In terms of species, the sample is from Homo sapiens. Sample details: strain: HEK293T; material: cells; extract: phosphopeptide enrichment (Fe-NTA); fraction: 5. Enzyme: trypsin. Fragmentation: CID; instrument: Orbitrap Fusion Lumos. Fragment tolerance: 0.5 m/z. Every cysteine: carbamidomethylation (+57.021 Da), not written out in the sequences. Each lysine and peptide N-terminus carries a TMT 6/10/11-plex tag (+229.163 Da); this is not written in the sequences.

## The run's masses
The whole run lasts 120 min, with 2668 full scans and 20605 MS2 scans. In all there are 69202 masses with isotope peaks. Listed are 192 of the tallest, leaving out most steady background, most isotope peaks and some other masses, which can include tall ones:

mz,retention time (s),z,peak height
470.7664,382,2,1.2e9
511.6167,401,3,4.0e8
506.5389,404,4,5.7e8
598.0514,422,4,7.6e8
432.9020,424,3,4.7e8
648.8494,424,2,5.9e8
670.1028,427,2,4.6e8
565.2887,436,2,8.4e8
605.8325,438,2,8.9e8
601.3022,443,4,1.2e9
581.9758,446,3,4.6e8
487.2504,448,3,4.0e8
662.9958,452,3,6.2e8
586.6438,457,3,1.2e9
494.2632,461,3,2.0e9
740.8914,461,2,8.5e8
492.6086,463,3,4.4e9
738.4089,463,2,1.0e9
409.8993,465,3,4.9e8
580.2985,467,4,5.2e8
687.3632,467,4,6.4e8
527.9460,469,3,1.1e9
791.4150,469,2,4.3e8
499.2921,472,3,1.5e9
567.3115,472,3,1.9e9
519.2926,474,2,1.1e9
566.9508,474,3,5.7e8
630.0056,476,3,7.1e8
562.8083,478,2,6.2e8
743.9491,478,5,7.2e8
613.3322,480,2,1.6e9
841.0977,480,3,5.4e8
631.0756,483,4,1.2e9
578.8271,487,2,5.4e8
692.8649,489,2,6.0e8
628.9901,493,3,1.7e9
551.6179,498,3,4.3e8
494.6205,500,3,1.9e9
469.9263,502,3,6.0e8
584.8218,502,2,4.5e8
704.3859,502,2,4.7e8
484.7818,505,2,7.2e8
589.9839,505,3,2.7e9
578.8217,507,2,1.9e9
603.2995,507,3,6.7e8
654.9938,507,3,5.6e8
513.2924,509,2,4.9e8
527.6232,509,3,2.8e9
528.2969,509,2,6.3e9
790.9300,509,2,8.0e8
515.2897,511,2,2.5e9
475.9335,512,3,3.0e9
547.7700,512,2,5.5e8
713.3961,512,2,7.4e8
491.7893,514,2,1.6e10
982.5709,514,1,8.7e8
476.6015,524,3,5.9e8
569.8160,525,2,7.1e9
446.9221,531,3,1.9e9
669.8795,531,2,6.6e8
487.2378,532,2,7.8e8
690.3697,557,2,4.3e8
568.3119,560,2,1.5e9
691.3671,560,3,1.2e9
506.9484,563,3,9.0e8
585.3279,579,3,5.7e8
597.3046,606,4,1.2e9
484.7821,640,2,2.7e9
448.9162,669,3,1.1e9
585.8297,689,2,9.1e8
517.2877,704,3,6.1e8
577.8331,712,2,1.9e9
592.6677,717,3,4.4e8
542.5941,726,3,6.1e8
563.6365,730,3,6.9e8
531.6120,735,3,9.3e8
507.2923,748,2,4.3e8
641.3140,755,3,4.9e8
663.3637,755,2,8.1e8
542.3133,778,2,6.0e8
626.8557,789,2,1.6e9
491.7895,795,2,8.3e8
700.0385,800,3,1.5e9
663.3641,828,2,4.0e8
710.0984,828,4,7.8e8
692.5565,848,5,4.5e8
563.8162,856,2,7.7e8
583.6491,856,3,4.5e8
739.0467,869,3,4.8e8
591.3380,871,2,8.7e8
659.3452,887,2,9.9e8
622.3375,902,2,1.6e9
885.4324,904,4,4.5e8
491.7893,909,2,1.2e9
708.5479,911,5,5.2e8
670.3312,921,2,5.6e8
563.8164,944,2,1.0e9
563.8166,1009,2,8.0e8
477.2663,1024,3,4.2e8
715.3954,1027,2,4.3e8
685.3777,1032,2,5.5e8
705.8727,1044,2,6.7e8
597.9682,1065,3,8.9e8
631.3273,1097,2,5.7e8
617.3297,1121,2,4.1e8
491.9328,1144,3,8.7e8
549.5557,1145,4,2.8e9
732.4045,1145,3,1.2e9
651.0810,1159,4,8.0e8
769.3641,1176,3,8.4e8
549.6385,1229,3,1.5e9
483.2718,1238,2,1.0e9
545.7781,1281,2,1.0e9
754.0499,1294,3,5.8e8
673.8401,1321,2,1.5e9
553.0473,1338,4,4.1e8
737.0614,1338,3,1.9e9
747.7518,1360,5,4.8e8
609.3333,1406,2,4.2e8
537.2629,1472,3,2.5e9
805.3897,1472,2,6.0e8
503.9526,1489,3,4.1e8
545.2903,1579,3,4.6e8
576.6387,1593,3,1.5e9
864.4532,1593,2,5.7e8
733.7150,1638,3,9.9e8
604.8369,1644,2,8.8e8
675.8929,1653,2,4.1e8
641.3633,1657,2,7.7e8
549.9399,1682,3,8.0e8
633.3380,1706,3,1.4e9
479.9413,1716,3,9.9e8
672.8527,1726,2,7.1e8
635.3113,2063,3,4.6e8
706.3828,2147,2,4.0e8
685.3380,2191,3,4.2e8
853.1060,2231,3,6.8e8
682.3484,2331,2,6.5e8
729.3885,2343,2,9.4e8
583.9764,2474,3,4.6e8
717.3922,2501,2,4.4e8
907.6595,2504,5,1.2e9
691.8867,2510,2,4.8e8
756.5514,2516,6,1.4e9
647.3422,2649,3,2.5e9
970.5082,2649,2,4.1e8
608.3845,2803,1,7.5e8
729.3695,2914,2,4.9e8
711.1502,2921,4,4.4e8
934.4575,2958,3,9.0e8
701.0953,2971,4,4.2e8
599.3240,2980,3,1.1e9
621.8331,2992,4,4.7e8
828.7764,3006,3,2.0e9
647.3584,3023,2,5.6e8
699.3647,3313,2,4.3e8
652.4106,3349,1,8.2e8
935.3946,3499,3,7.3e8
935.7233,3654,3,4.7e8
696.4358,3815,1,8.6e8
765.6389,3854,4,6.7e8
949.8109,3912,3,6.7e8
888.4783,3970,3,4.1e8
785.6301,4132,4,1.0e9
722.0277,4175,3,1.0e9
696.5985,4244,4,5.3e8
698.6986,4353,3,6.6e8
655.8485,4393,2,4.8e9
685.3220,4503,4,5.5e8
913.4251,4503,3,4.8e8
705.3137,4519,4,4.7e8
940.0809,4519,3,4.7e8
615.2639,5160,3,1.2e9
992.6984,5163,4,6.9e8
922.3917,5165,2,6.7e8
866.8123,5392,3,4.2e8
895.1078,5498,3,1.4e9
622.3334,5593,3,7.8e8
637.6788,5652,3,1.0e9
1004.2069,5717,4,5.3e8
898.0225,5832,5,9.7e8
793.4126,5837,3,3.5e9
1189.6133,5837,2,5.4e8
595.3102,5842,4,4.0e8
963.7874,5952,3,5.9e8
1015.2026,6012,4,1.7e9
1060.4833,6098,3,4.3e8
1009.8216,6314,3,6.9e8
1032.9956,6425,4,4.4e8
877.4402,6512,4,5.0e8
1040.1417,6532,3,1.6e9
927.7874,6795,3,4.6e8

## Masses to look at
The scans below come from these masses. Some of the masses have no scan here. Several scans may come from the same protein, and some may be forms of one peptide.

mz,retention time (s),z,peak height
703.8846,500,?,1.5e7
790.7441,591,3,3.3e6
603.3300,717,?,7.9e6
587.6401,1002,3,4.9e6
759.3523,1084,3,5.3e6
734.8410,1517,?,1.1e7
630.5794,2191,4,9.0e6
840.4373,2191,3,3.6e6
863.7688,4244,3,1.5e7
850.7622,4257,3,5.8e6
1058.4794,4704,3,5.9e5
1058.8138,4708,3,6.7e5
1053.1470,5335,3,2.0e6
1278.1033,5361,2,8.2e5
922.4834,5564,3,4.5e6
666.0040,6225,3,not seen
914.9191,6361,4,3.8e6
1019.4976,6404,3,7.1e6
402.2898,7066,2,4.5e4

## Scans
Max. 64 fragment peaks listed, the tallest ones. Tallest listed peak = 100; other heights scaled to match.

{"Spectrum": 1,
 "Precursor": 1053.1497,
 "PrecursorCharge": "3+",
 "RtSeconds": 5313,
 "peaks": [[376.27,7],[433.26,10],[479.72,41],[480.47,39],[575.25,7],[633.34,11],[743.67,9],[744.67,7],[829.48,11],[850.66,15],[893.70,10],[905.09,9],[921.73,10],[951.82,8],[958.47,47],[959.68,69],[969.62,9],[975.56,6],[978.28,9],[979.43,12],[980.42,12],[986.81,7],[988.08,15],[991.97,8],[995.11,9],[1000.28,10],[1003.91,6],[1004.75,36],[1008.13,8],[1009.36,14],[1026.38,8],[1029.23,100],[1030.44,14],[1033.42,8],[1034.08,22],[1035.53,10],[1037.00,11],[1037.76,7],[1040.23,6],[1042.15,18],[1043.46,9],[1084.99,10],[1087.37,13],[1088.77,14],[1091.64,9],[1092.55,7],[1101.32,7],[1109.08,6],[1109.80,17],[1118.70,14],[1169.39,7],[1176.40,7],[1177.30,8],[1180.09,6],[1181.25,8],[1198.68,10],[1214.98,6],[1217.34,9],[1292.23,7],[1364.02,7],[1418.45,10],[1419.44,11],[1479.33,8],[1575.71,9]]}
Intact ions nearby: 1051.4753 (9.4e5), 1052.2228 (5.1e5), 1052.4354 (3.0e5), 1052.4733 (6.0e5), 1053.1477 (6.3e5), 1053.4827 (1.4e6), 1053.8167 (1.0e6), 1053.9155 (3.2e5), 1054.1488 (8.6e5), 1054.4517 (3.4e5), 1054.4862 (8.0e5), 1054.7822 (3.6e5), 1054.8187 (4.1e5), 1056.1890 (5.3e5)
Sequences that fit: {"EESPQCSENQSS(ph)PMGLEPPMSLGK": "favoured", "EESPQCSENQS(ph)SPMGLEPPMSLGK": "outside chance"}
Fragment ions, taking the likeliest candidate: 376.27 -> y1, 433.26 -> y2, 633.34 -> y4, 958.47 -> y7, 479.72 -> y7^2+, 1087.37 -> y8, 743.67 -> y12^2+, 991.97 -> y16^2+, 1292.23 -> y21^2+, 575.25 -> b3, 1176.40 -> b8, 1418.45 -> b10, 979.43 -> b15^2+, 1029.23 -> b7-H2O, 986.81 -> b16-H3PO4^2+, 1091.64 -> b17-H2O^2+

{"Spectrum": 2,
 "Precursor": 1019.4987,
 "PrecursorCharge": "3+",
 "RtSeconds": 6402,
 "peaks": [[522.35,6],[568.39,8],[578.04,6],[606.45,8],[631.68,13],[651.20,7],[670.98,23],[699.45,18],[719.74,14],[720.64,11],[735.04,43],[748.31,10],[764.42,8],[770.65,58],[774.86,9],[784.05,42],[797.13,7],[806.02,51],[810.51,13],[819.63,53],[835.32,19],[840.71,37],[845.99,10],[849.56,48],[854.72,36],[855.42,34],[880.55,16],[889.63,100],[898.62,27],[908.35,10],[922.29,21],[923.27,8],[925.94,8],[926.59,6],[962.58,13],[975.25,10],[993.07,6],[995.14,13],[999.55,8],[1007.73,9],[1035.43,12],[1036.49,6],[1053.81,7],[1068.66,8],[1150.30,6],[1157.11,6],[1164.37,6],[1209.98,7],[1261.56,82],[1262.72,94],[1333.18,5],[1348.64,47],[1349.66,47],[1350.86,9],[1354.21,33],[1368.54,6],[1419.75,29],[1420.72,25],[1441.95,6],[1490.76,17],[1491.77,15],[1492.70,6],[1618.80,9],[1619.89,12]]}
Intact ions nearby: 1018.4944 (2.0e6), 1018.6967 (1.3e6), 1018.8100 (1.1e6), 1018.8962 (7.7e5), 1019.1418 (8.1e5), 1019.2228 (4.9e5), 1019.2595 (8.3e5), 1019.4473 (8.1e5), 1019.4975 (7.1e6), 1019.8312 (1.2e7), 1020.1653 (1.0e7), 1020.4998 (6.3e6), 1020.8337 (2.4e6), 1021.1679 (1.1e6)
Sequences that fit: {"RLS(ph)LESEGAGEGAAASPELSALEEAFR": "favoured", "RLSLES(ph)EGAGEGAAASPELSALEEAFR": "outside chance"}
Fragment ions, taking the likeliest candidate: 522.35 -> y4, 651.20 -> y5, 764.42 -> y6, 835.32 -> y7, 922.29 -> y8, 1035.43 -> y9, 1261.56 -> y11, 1348.64 -> y12, 1419.75 -> y13, 1490.76 -> y14, 1618.80 -> y16, 908.35 -> b5, 719.74 -> b11^2+, 748.31 -> b12^2+, 784.05 -> b13^2+, 819.63 -> b14^2+, 854.72 -> b15^2+, 898.62 -> b16^2+, 1368.54 -> b25^2+, 1441.95 -> b26^2+, 568.39 -> b3-H3PO4, 578.04 -> b9-H3PO4^2+, 606.45 -> b10-H3PO4^2+, 670.98 -> b11-H3PO4^2+, 699.45 -> b12-H3PO4^2+, 735.04 -> b13-H3PO4^2+, 774.86 -> b13-H2O^2+, 770.65 -> b14-H3PO4^2+, 806.02 -> b15-H3PO4^2+, 845.99 -> b15-H2O^2+, 849.56 -> b16-H3PO4^2+, 889.63 -> b16-H2O^2+, 962.58 -> b18-H3PO4^2+, 923.27 -> y8 13C, 1036.49 -> y9 13C, 1349.66 -> y12 13C, 1420.72 -> y13 13C, 1491.77 -> y14 13C

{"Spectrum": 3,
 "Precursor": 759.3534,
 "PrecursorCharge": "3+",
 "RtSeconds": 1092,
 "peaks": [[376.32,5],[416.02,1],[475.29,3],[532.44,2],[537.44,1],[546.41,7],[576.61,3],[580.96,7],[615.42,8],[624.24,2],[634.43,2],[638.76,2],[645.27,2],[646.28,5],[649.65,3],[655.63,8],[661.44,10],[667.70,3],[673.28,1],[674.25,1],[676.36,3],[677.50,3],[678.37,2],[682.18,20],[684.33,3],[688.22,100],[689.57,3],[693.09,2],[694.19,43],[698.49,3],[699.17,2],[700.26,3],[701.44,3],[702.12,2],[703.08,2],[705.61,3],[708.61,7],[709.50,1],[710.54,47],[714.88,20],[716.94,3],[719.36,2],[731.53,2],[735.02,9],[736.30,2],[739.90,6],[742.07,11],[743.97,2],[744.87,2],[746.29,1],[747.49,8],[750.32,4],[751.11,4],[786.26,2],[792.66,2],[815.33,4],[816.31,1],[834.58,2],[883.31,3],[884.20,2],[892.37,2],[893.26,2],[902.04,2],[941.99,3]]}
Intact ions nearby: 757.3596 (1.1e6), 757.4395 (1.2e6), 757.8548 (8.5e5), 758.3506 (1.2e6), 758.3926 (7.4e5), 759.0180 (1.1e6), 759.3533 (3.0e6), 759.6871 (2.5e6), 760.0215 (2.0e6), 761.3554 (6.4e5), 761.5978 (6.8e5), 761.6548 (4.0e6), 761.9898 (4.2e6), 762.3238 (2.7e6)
Sequences that fit: {"KSSS(ph)YS(ph)SSS(ph)TTVK": "outside chance", "KSS(ph)SYS(ph)SSS(ph)TTVK": "outside chance", "KSS(ph)S(ph)YSSSS(ph)TTVK": "outside chance", "KS(ph)SSYS(ph)SSS(ph)TTVK": "outside chance"}
Fragment ions, taking the likeliest candidate: 376.32 -> y1, 475.29 -> y2, 716.94 -> b8^2+, 580.96 -> b6-H3PO4^2+, 624.24 -> b7-H3PO4^2+

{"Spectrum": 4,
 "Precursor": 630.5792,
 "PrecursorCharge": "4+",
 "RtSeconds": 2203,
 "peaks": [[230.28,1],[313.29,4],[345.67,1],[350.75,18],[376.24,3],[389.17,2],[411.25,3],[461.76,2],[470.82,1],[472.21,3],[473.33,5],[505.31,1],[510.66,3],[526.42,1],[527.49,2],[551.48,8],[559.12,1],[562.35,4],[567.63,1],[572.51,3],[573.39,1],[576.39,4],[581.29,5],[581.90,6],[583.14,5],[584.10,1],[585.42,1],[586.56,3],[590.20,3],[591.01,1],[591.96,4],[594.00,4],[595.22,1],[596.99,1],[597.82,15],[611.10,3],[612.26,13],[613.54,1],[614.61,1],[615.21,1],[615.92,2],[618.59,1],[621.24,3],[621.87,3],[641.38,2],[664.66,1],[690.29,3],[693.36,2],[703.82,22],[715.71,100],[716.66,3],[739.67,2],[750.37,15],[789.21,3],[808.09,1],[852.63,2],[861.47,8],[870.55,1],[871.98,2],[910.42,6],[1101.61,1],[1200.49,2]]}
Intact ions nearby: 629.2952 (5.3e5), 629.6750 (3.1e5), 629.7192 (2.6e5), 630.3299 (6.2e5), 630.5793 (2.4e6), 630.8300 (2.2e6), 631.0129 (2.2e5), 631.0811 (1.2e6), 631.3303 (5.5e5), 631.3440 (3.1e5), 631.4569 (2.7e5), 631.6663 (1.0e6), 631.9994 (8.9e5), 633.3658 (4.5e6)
Sequences that fit: {"T(ph)PLRQDLEANEQDARPK": "secure"}
Fragment ions: 376.24 -> y1, 473.33 -> y2, 350.75 -> y4^2+, 594.00 -> y8^2+, 750.37 -> y11^2+, 703.82 -> y16^3+, 411.25 -> b1, 621.24 -> b3, 789.21 -> b11^2+, 910.42 -> b13^2+, 612.26 -> y3-NH3, 461.76 -> b6-H3PO4^2+, 861.47 -> b13-H3PO4^2+, 715.71 -> b16^3+ or b10-H2O^2+

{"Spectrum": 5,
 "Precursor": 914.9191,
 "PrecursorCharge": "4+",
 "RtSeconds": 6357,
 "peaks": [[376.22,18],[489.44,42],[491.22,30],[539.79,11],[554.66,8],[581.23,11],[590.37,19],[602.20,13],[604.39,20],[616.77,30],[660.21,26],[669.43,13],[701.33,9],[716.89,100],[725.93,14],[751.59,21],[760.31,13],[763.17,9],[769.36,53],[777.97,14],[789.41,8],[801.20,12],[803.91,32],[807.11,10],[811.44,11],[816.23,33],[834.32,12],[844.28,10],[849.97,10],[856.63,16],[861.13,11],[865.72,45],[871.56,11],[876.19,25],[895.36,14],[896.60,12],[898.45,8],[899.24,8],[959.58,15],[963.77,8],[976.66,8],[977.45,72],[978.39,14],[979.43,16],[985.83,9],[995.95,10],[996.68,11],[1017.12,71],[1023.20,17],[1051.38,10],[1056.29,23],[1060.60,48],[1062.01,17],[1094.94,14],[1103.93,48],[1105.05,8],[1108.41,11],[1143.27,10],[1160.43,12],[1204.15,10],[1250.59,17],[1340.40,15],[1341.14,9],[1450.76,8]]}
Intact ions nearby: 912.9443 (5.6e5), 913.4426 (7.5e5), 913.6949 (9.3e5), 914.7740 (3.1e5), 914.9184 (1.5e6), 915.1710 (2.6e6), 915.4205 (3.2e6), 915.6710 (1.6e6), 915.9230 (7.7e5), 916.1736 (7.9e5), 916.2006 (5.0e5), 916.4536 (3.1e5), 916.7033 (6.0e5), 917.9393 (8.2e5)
Sequences that fit: {"DSMTVSEVTASISSPSEEDAS(ph)EMPEFLDK": "uncertain", "DSMTVSEVTASISS(ph)PSEEDASEMPEFLDK": "outside chance", "DSMTVSEVTASISSPS(ph)EEDASEMPEFLDK": "outside chance"}
Fragment ions, taking the likeliest candidate: 376.22 -> y1, 491.22 -> y2, 604.39 -> y3, 977.45 -> y6, 489.44 -> y6^2+, 1017.12 -> y15^2+, 1060.60 -> y16^2+, 1103.93 -> y17^2+, 1160.43 -> y18^2+, 1204.15 -> y19^2+, 979.43 -> b7, 1250.59 -> b10, 1450.76 -> b12, 769.36 -> b13^2+, 811.44 -> y12-H3PO4^2+, 803.91 -> b14-H2O^2+, 959.58 -> y14-H2O^2+ or y6-H2O, 1340.40 -> b23^2+ or b24-H3PO4^2+, 978.39 -> y6 13C

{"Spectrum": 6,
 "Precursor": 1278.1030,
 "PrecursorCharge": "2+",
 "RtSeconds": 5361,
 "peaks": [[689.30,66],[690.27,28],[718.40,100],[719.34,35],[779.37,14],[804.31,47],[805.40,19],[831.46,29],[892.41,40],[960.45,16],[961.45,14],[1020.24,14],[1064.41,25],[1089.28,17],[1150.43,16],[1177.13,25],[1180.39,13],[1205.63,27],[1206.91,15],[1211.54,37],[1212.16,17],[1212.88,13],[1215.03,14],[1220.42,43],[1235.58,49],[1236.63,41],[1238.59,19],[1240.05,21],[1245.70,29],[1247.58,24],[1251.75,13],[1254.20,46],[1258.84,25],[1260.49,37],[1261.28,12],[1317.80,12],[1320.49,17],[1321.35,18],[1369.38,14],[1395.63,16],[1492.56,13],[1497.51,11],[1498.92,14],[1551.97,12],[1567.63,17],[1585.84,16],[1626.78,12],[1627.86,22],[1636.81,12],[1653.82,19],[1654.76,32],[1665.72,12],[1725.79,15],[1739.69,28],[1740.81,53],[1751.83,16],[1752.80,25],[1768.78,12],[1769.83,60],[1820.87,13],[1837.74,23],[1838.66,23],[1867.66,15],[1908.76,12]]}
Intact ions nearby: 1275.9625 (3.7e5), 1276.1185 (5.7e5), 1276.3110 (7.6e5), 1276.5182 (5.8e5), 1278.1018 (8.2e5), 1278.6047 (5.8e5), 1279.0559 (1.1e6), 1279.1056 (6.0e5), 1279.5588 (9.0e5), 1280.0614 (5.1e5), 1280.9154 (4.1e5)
Sequences that fit: {"SGSLDDS(ph)FSDFQELPASSK": "uncertain", "SGSLDDSFS(ph)DFQELPASSK": "uncertain"}
Fragment ions, taking the likeliest candidate: 718.40 -> y5, 831.46 -> y6, 960.45 -> y7, 1235.58 -> y9, 1751.83 -> y13, 689.30 -> b5, 804.31 -> b6, 1320.49 -> b10, 1837.74 -> b14, 1653.82 -> y13-H3PO4, 1768.78 -> y14-H3PO4, 1739.69 -> b14-H3PO4, 690.27 -> b5 13C, 719.34 -> y5 13C, 805.40 -> b6 13C, 1236.63 -> y9 13C, 1838.66 -> b14 13C

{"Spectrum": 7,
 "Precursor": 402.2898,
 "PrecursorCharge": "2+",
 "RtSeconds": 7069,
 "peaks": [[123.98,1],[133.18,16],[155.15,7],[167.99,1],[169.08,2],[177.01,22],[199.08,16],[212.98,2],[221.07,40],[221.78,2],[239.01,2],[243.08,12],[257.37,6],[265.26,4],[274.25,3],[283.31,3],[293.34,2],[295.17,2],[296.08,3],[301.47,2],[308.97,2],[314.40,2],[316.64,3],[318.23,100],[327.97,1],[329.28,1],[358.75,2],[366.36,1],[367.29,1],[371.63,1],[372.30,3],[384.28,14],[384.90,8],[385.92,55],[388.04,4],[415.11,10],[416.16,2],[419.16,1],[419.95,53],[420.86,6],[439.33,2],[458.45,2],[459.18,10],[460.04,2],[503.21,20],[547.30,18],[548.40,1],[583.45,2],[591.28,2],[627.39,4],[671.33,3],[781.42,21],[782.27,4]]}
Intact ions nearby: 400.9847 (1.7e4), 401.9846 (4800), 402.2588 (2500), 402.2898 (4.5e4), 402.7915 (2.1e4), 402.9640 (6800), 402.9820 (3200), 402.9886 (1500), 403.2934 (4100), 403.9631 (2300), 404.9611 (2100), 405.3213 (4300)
Sequences that fit: no peptide assigned

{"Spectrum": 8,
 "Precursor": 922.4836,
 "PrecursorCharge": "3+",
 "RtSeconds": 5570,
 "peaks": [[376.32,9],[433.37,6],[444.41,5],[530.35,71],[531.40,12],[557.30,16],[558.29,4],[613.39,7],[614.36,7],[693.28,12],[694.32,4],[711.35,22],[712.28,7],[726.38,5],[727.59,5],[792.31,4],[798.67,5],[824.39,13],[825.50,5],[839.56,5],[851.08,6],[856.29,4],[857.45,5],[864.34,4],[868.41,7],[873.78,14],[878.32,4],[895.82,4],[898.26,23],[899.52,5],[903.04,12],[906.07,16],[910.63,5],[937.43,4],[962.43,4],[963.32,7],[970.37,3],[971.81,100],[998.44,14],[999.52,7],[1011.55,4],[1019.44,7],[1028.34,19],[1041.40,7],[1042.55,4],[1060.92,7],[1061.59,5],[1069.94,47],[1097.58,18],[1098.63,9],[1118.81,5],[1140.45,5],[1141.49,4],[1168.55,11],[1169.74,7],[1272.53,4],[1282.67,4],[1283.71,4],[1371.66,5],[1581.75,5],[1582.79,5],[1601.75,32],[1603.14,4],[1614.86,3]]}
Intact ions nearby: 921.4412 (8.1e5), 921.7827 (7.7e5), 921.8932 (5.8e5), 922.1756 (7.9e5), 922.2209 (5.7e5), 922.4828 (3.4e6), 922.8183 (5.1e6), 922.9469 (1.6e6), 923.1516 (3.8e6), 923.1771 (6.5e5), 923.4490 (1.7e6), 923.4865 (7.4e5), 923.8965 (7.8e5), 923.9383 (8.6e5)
Sequences that fit: {"DVLGPSTVVANSDESQLLT(ph)PGK": "secure"}
Fragment ions: 376.32 -> y1, 433.37 -> y2, 530.35 -> y3, 824.39 -> y5, 937.43 -> y6, 557.30 -> b3, 614.36 -> b4, 899.52 -> b7, 998.44 -> b8, 1097.58 -> b9, 1168.55 -> b10, 1282.67 -> b11, 851.08 -> b15^2+, 971.81 -> b17^2+, 613.39 -> y4-H3PO4, 726.38 -> y5-H3PO4, 839.56 -> y6-H3PO4, 906.07 -> b16-H2O^2+, 962.43 -> b17-H2O^2+, 1069.94 -> b19-H3PO4^2+, 711.35 -> y4 or b5, 1028.34 -> b18^2+ or y17^2+, 531.40 -> y3 13C, 558.29 -> b3 13C, 825.50 -> y5 13C, 999.52 -> b8 13C, 1098.63 -> b9 13C, 1169.74 -> b10 13C, 1283.71 -> b11 13C

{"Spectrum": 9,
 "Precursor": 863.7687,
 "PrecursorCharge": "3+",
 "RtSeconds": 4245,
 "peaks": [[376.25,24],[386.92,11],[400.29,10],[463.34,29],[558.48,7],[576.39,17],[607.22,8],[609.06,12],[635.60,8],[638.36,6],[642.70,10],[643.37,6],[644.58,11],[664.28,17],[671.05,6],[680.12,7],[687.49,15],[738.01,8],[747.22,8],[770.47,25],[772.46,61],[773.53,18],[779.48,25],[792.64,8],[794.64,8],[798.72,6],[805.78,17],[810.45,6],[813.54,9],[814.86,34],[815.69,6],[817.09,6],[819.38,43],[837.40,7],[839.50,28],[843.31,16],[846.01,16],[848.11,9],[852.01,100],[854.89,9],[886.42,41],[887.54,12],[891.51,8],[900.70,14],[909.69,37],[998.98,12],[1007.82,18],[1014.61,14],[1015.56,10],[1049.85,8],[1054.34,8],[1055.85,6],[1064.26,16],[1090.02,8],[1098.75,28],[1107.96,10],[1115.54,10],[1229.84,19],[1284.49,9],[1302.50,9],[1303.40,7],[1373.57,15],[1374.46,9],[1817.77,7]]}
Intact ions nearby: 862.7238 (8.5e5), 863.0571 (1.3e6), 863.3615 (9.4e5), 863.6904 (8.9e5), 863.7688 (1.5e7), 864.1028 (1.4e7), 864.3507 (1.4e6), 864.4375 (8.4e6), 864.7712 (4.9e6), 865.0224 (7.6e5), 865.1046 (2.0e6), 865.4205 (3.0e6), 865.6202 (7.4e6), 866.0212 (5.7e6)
Sequences that fit: {"AS(ph)PVTTS(ph)PTAATTQNPVLSK": "favoured", "AS(ph)PVT(ph)TSPTAATTQNPVLSK": "outside chance", "AS(ph)PVTT(ph)SPTAATTQNPVLSK": "outside chance"}
Fragment ions, taking the likeliest candidate: 376.25 -> y1, 463.34 -> y2, 576.39 -> y3, 772.46 -> y5, 386.92 -> y5^2+, 886.42 -> y6, 1014.61 -> y7, 1115.54 -> y8, 609.06 -> y9^2+, 644.58 -> y10^2+, 680.12 -> y11^2+, 664.28 -> b4, 1302.50 -> b10, 1373.57 -> b11, 687.49 -> b11^2+, 738.01 -> b12^2+, 852.01 -> b14^2+, 1817.77 -> b15, 909.69 -> b15^2+, 1007.82 -> b17^2+, 1064.26 -> b18^2+, 1107.96 -> b19^2+, 671.05 -> y11-H2O^2+, 813.54 -> y14-H3PO4^2+, 1284.49 -> b10-H2O, 638.36 -> b11-H3PO4^2+, 843.31 -> b14-H2O^2+, 1098.75 -> b19-H2O^2+ or y8-NH3, 773.53 -> y5 13C, 887.54 -> y6 13C, 1015.56 -> y7 13C, 1303.40 -> b10 13C, 1374.46 -> b11 13C

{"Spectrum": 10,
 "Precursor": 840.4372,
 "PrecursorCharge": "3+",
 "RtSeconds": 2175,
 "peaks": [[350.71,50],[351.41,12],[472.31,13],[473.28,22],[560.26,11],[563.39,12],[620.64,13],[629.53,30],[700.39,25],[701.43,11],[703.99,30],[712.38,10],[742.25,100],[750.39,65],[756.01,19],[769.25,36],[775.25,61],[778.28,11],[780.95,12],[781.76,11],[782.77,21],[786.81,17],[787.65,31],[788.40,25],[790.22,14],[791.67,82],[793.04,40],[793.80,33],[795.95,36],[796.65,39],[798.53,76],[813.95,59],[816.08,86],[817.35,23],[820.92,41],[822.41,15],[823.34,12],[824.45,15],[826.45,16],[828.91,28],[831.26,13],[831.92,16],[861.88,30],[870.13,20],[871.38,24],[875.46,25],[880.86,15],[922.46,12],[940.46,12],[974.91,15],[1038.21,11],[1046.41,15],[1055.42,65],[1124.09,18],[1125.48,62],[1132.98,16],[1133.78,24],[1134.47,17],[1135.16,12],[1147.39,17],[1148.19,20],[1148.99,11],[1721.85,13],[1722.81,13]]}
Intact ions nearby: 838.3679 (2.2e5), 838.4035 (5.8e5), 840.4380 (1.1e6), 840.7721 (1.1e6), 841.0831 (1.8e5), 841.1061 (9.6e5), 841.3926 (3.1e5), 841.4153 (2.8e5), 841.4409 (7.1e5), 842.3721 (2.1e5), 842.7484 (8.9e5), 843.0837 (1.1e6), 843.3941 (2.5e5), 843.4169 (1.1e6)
The same neutral mass as scan 4, in a different charge state and at about the same time. Recurring here: that scan's y2, y4^2+, y11^2+ and y16^3+.
Sequences that fit: {"T(ph)PLRQDLEANEQDARPK": "probable"}
Fragment ions: 473.28 -> y2, 700.39 -> y4, 350.71 -> y4^2+, 472.31 -> y6^2+, 750.39 -> y11^2+, 1055.42 -> y16^2+, 703.99 -> y16^3+, 1133.78 -> b7, 620.64 -> y9-H2O^2+, 1721.85 -> b13-H3PO4, 861.88 -> b13-H3PO4^2+, 629.53 -> y3 or y9^2+, 701.43 -> y4 13C, 1722.81 -> b13-H3PO4 13C

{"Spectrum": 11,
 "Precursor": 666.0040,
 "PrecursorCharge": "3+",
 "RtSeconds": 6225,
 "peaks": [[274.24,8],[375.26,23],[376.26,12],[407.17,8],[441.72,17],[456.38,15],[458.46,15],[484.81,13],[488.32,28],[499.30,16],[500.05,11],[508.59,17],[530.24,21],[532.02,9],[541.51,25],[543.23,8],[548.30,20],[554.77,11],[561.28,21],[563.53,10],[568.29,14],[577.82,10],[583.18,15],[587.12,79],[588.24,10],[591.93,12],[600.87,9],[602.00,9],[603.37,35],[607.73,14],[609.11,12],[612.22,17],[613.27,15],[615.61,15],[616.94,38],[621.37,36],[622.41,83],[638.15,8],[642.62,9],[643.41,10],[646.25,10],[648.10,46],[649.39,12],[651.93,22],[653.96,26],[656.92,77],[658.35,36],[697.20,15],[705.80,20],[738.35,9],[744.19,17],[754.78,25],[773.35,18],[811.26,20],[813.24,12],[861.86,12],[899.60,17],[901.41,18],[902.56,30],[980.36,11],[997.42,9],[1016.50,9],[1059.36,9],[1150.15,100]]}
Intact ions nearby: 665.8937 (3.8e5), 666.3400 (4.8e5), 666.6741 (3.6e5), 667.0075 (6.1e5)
Sequences that fit: {"LLMADQDS(ph)PLDLTVR": "secure"}
Fragment ions: 274.24 -> y2, 375.26 -> y3, 488.32 -> y4, 603.37 -> y5, 407.17 -> y7^2+, 980.36 -> y8, 548.30 -> y9^2+, 612.22 -> y10^2+, 456.38 -> b2, 587.12 -> b3, 658.35 -> b4, 773.35 -> b5, 901.41 -> b6, 1016.50 -> b7, 754.78 -> b11^2+, 811.26 -> b12^2+, 861.86 -> b13^2+, 543.23 -> b8-H3PO4^2+, 591.93 -> b9-H3PO4^2+, 648.10 -> b10-H3PO4^2+, 902.56 -> b14-H2O^2+, 705.80 -> b11-H3PO4^2+ or y12^2+, 813.24 -> y7 or b13-H3PO4^2+, 588.24 -> b3 13C

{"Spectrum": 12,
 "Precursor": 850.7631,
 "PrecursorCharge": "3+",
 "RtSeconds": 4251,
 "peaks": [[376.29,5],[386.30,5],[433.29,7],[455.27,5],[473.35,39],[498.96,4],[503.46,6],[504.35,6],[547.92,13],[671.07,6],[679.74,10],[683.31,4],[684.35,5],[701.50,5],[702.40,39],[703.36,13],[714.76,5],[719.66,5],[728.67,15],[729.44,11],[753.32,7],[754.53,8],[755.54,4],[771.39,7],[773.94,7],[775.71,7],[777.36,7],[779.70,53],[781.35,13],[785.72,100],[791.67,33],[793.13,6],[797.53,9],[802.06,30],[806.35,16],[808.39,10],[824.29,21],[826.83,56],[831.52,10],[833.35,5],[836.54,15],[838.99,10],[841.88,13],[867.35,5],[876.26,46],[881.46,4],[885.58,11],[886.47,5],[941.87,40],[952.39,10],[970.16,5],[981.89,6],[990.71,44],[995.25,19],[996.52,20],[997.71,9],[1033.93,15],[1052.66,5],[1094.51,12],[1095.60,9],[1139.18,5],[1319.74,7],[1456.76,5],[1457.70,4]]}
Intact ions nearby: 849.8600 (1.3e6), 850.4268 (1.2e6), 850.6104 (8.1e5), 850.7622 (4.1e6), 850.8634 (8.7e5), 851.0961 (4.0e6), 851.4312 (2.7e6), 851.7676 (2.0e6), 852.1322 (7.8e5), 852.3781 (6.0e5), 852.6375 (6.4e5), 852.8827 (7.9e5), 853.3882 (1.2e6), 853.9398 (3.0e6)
Sequences that fit: {"SSS(ph)PLPTVQLHPQS(ph)PTAGK": "uncertain", "SS(ph)SPLPTVQLHPQS(ph)PTAGK": "outside chance", "S(ph)SSPLPTVQLHPQS(ph)PTAGK": "outside chance"}
Fragment ions, taking the likeliest candidate: 433.29 -> y2, 702.40 -> y5, 1094.51 -> y8, 547.92 -> y8^2+, 885.58 -> y14^2+, 941.87 -> y15^2+, 990.71 -> y16^2+, 781.35 -> b5, 1319.74 -> b10, 1456.76 -> b11, 841.88 -> b13^2+, 684.35 -> y5-H2O, 771.39 -> y6-H3PO4, 996.52 -> y8-H3PO4, 498.96 -> y8-H3PO4^2+, 836.54 -> y14-H3PO4^2+, 473.35 -> b3-H3PO4, 683.31 -> b5-H3PO4, 881.46 -> b7-H3PO4, 679.74 -> b11-H3PO4^2+, 876.26 -> b14-H3PO4^2+, 753.32 -> a5, 728.67 -> b12-H3PO4^2+ or b11^2+, 703.36 -> y5 13C, 997.71 -> y8-H3PO4 13C, 1095.60 -> y8 13C, 1457.70 -> b11 13C

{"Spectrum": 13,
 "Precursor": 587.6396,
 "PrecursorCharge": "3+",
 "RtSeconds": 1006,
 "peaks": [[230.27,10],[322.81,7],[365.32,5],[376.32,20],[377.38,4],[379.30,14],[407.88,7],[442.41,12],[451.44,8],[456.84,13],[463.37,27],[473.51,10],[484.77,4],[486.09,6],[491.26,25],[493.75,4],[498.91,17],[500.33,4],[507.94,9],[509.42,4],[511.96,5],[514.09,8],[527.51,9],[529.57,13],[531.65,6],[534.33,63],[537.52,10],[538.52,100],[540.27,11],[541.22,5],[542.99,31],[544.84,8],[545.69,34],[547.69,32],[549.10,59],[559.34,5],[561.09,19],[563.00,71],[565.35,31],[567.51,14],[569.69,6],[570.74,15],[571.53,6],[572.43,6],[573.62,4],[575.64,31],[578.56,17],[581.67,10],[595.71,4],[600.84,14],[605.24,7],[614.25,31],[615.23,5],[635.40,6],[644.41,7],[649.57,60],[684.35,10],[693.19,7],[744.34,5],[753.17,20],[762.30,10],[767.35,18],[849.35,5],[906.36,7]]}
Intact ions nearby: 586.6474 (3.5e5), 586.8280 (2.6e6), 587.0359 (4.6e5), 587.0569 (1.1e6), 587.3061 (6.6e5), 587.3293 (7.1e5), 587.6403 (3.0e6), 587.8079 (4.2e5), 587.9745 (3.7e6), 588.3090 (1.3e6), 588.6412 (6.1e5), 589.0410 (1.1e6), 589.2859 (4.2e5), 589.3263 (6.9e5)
Sequences that fit: {"HAHS(ph)LGSLDASK": "secure"}
Fragment ions: 376.32 -> y1, 463.37 -> y2, 534.33 -> y3, 649.57 -> y4, 762.30 -> y5, 456.84 -> b6^2+, 500.33 -> b7^2+, 614.25 -> b9^2+, 544.84 -> y9-H3PO4^2+, 322.81 -> b4-H3PO4^2+, 379.30 -> b5-H3PO4^2+, 407.88 -> b6-H3PO4^2+, 451.44 -> b7-H3PO4^2+, 491.26 -> b7-H2O^2+, 507.94 -> b8-H3PO4^2+, 565.35 -> b9-H3PO4^2+, 600.84 -> b10-H3PO4^2+, 684.35 -> b11-H2O^2+, 377.38 -> y1 13C

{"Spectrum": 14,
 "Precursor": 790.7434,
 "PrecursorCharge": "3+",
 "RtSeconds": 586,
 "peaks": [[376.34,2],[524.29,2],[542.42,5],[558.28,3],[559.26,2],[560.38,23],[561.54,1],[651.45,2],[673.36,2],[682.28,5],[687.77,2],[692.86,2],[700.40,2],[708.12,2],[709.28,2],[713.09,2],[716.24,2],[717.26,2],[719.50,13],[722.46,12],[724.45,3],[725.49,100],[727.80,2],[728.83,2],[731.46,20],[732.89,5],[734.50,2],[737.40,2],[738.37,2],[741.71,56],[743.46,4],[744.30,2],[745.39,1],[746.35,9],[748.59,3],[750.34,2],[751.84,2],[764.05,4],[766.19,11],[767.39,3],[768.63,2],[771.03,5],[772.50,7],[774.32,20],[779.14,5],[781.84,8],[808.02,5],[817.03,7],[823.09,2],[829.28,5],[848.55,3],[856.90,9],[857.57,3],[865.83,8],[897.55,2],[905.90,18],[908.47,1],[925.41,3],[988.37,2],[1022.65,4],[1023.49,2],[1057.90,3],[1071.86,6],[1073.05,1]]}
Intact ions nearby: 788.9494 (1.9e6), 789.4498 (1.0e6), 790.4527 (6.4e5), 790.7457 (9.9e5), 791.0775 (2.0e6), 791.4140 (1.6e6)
Sequences that fit: {"AANRT(ph)PPKS(ph)PGDPSK": "probable"}
Fragment ions: 560.38 -> y3, 774.32 -> y10^2+, 848.55 -> b11^2+, 542.42 -> y3-H2O, 722.46 -> b9-H3PO4^2+, 771.03 -> b10-H3PO4^2+, 856.90 -> b12-H3PO4^2+, 725.49 -> b5-H3PO4 or y10-H3PO4^2+, 905.90 -> b12^2+ or b13-H3PO4^2+, 561.54 -> y3 13C

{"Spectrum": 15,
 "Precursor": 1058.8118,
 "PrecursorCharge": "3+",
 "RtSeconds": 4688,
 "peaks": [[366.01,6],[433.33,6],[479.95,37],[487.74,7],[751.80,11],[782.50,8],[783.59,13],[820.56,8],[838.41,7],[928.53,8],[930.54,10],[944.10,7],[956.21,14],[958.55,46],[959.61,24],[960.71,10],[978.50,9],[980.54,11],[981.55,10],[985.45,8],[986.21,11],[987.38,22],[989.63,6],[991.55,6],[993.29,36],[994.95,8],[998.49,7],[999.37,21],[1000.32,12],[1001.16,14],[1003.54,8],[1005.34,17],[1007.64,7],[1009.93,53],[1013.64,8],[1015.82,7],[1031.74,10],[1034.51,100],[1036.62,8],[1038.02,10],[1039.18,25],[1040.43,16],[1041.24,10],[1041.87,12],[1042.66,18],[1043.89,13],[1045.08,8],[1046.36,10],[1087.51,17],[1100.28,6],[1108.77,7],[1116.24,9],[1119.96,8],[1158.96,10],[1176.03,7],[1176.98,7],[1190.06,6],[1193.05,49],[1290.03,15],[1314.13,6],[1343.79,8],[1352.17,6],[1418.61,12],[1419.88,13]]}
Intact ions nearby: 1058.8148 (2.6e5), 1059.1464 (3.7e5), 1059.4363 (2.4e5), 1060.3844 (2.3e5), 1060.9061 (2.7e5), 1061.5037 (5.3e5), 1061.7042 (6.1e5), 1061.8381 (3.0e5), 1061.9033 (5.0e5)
Sequences that fit: {"EES(ph)PQCSENQSSPM(ox)GLEPPMSLGK picked at isotope +1": "uncertain", "EESPQCSENQSS(ph)PM(ox)GLEPPMSLGK picked at isotope +1": "outside chance", "EESPQCSENQS(ph)SPM(ox)GLEPPMSLGK picked at isotope +1": "outside chance"}
Fragment ions, taking the likeliest candidate: 433.33 -> y2, 958.55 -> y7, 479.95 -> y7^2+, 1087.51 -> y8, 751.80 -> y12^2+, 838.41 -> y14^2+, 1343.79 -> y22^2+, 1040.43 -> b6, 987.38 -> b15^2+, 782.50 -> b5-H3PO4, 978.50 -> b15-H2O^2+, 994.95 -> b16-H3PO4^2+, 1041.24 -> b6 13C

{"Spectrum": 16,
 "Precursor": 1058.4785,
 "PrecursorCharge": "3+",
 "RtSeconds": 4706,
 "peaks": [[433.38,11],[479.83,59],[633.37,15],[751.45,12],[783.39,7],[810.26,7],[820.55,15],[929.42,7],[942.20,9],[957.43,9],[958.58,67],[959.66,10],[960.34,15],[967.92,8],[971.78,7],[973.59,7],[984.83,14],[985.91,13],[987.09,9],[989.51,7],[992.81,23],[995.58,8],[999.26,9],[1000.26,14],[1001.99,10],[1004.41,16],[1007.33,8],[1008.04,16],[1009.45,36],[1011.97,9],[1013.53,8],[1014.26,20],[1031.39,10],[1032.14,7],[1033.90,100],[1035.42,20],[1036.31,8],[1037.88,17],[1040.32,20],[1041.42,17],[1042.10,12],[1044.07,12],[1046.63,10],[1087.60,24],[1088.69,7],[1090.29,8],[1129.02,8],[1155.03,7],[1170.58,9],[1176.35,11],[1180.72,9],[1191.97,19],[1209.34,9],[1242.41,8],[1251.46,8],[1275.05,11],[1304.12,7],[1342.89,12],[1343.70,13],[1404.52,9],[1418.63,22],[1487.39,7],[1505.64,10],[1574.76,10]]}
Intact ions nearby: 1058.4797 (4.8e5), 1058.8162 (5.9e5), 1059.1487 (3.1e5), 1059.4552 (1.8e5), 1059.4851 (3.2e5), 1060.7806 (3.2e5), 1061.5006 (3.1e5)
Sequences that fit: {"EESPQCSENQSS(ph)PM(ox)GLEPPMSLGK": "probable", "EESPQCSENQS(ph)SPM(ox)GLEPPMSLGK": "outside chance"}
Fragment ions, taking the likeliest candidate: 433.38 -> y2, 633.37 -> y4, 958.58 -> y7, 479.83 -> y7^2+, 1087.60 -> y8, 751.45 -> y12^2+, 1343.70 -> y22^2+, 960.34 -> b6, 1418.63 -> b10, 1505.64 -> b11, 1044.07 -> b16^2+, 783.39 -> b5-NH3, 959.66 -> y7 13C, 1088.69 -> y8 13C

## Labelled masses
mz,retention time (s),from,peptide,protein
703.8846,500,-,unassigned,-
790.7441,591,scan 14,AANRT(ph)PPKS(ph)PGDPSK,TPPP
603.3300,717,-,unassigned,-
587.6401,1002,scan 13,HAHS(ph)LGSLDASK,LCOR
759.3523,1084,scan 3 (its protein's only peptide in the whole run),KSSS(ph)YS(ph)SSS(ph)TTVK (only a guess),"F2RL1, if the peptide is right (rests on one peptide)"
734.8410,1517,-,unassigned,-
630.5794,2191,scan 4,T(ph)PLRQDLEANEQDARPK,LCOR
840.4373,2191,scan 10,T(ph)PLRQDLEANEQDARPK,LCOR
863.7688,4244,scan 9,AS(ph)PVTTS(ph)PTAATTQNPVLSK (site uncertain),LCOR (or a close relative)
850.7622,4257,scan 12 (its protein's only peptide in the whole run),SSS(ph)PLPTVQLHPQS(ph)PTAGK (site uncertain),PCDH7 (rests on one peptide)
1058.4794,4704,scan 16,EESPQCSENQSS(ph)PM(ox)GLEPPMSLGK (site uncertain),LCOR
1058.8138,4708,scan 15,EES(ph)PQCSENQSSPM(ox)GLEPPMSLGK picked at isotope +1 (site uncertain),LCOR
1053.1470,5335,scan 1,EESPQCSENQSS(ph)PMGLEPPMSLGK (site uncertain),LCOR
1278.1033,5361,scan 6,SGSLDDS(ph)FSDFQELPASSK (site uncertain),SYNRG
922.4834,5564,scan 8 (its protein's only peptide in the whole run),DVLGPSTVVANSDESQLLT(ph)PGK,OSBPL8 (rests on one peptide)
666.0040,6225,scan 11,LLMADQDS(ph)PLDLTVR,LCOR (or a close relative)
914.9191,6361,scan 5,DSMTVSEVTASISSPSEEDAS(ph)EMPEFLDK (site uncertain),LRBA
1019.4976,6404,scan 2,RLS(ph)LESEGAGEGAAASPELSALEEAFR (site uncertain),TPPP
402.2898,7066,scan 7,unassigned,-

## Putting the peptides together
- Scans 1, 4, 9, 10, 11, 13, 15 and 16: 5 peptides of Isoform 3 of Ligand-dependent corepressor (LCOR, Q96JN0-3). These scans cover residues 36-70, 375-391, 699-722 and 1045-1056 of its 1557 residues. 2 of the peptides could also come from a close relative.
- Scans 2 and 14: 2 peptides of Tubulin polymerization-promoting protein (TPPP, O94811). These scans cover residues 10-24 and 30-56 of its 219 residues.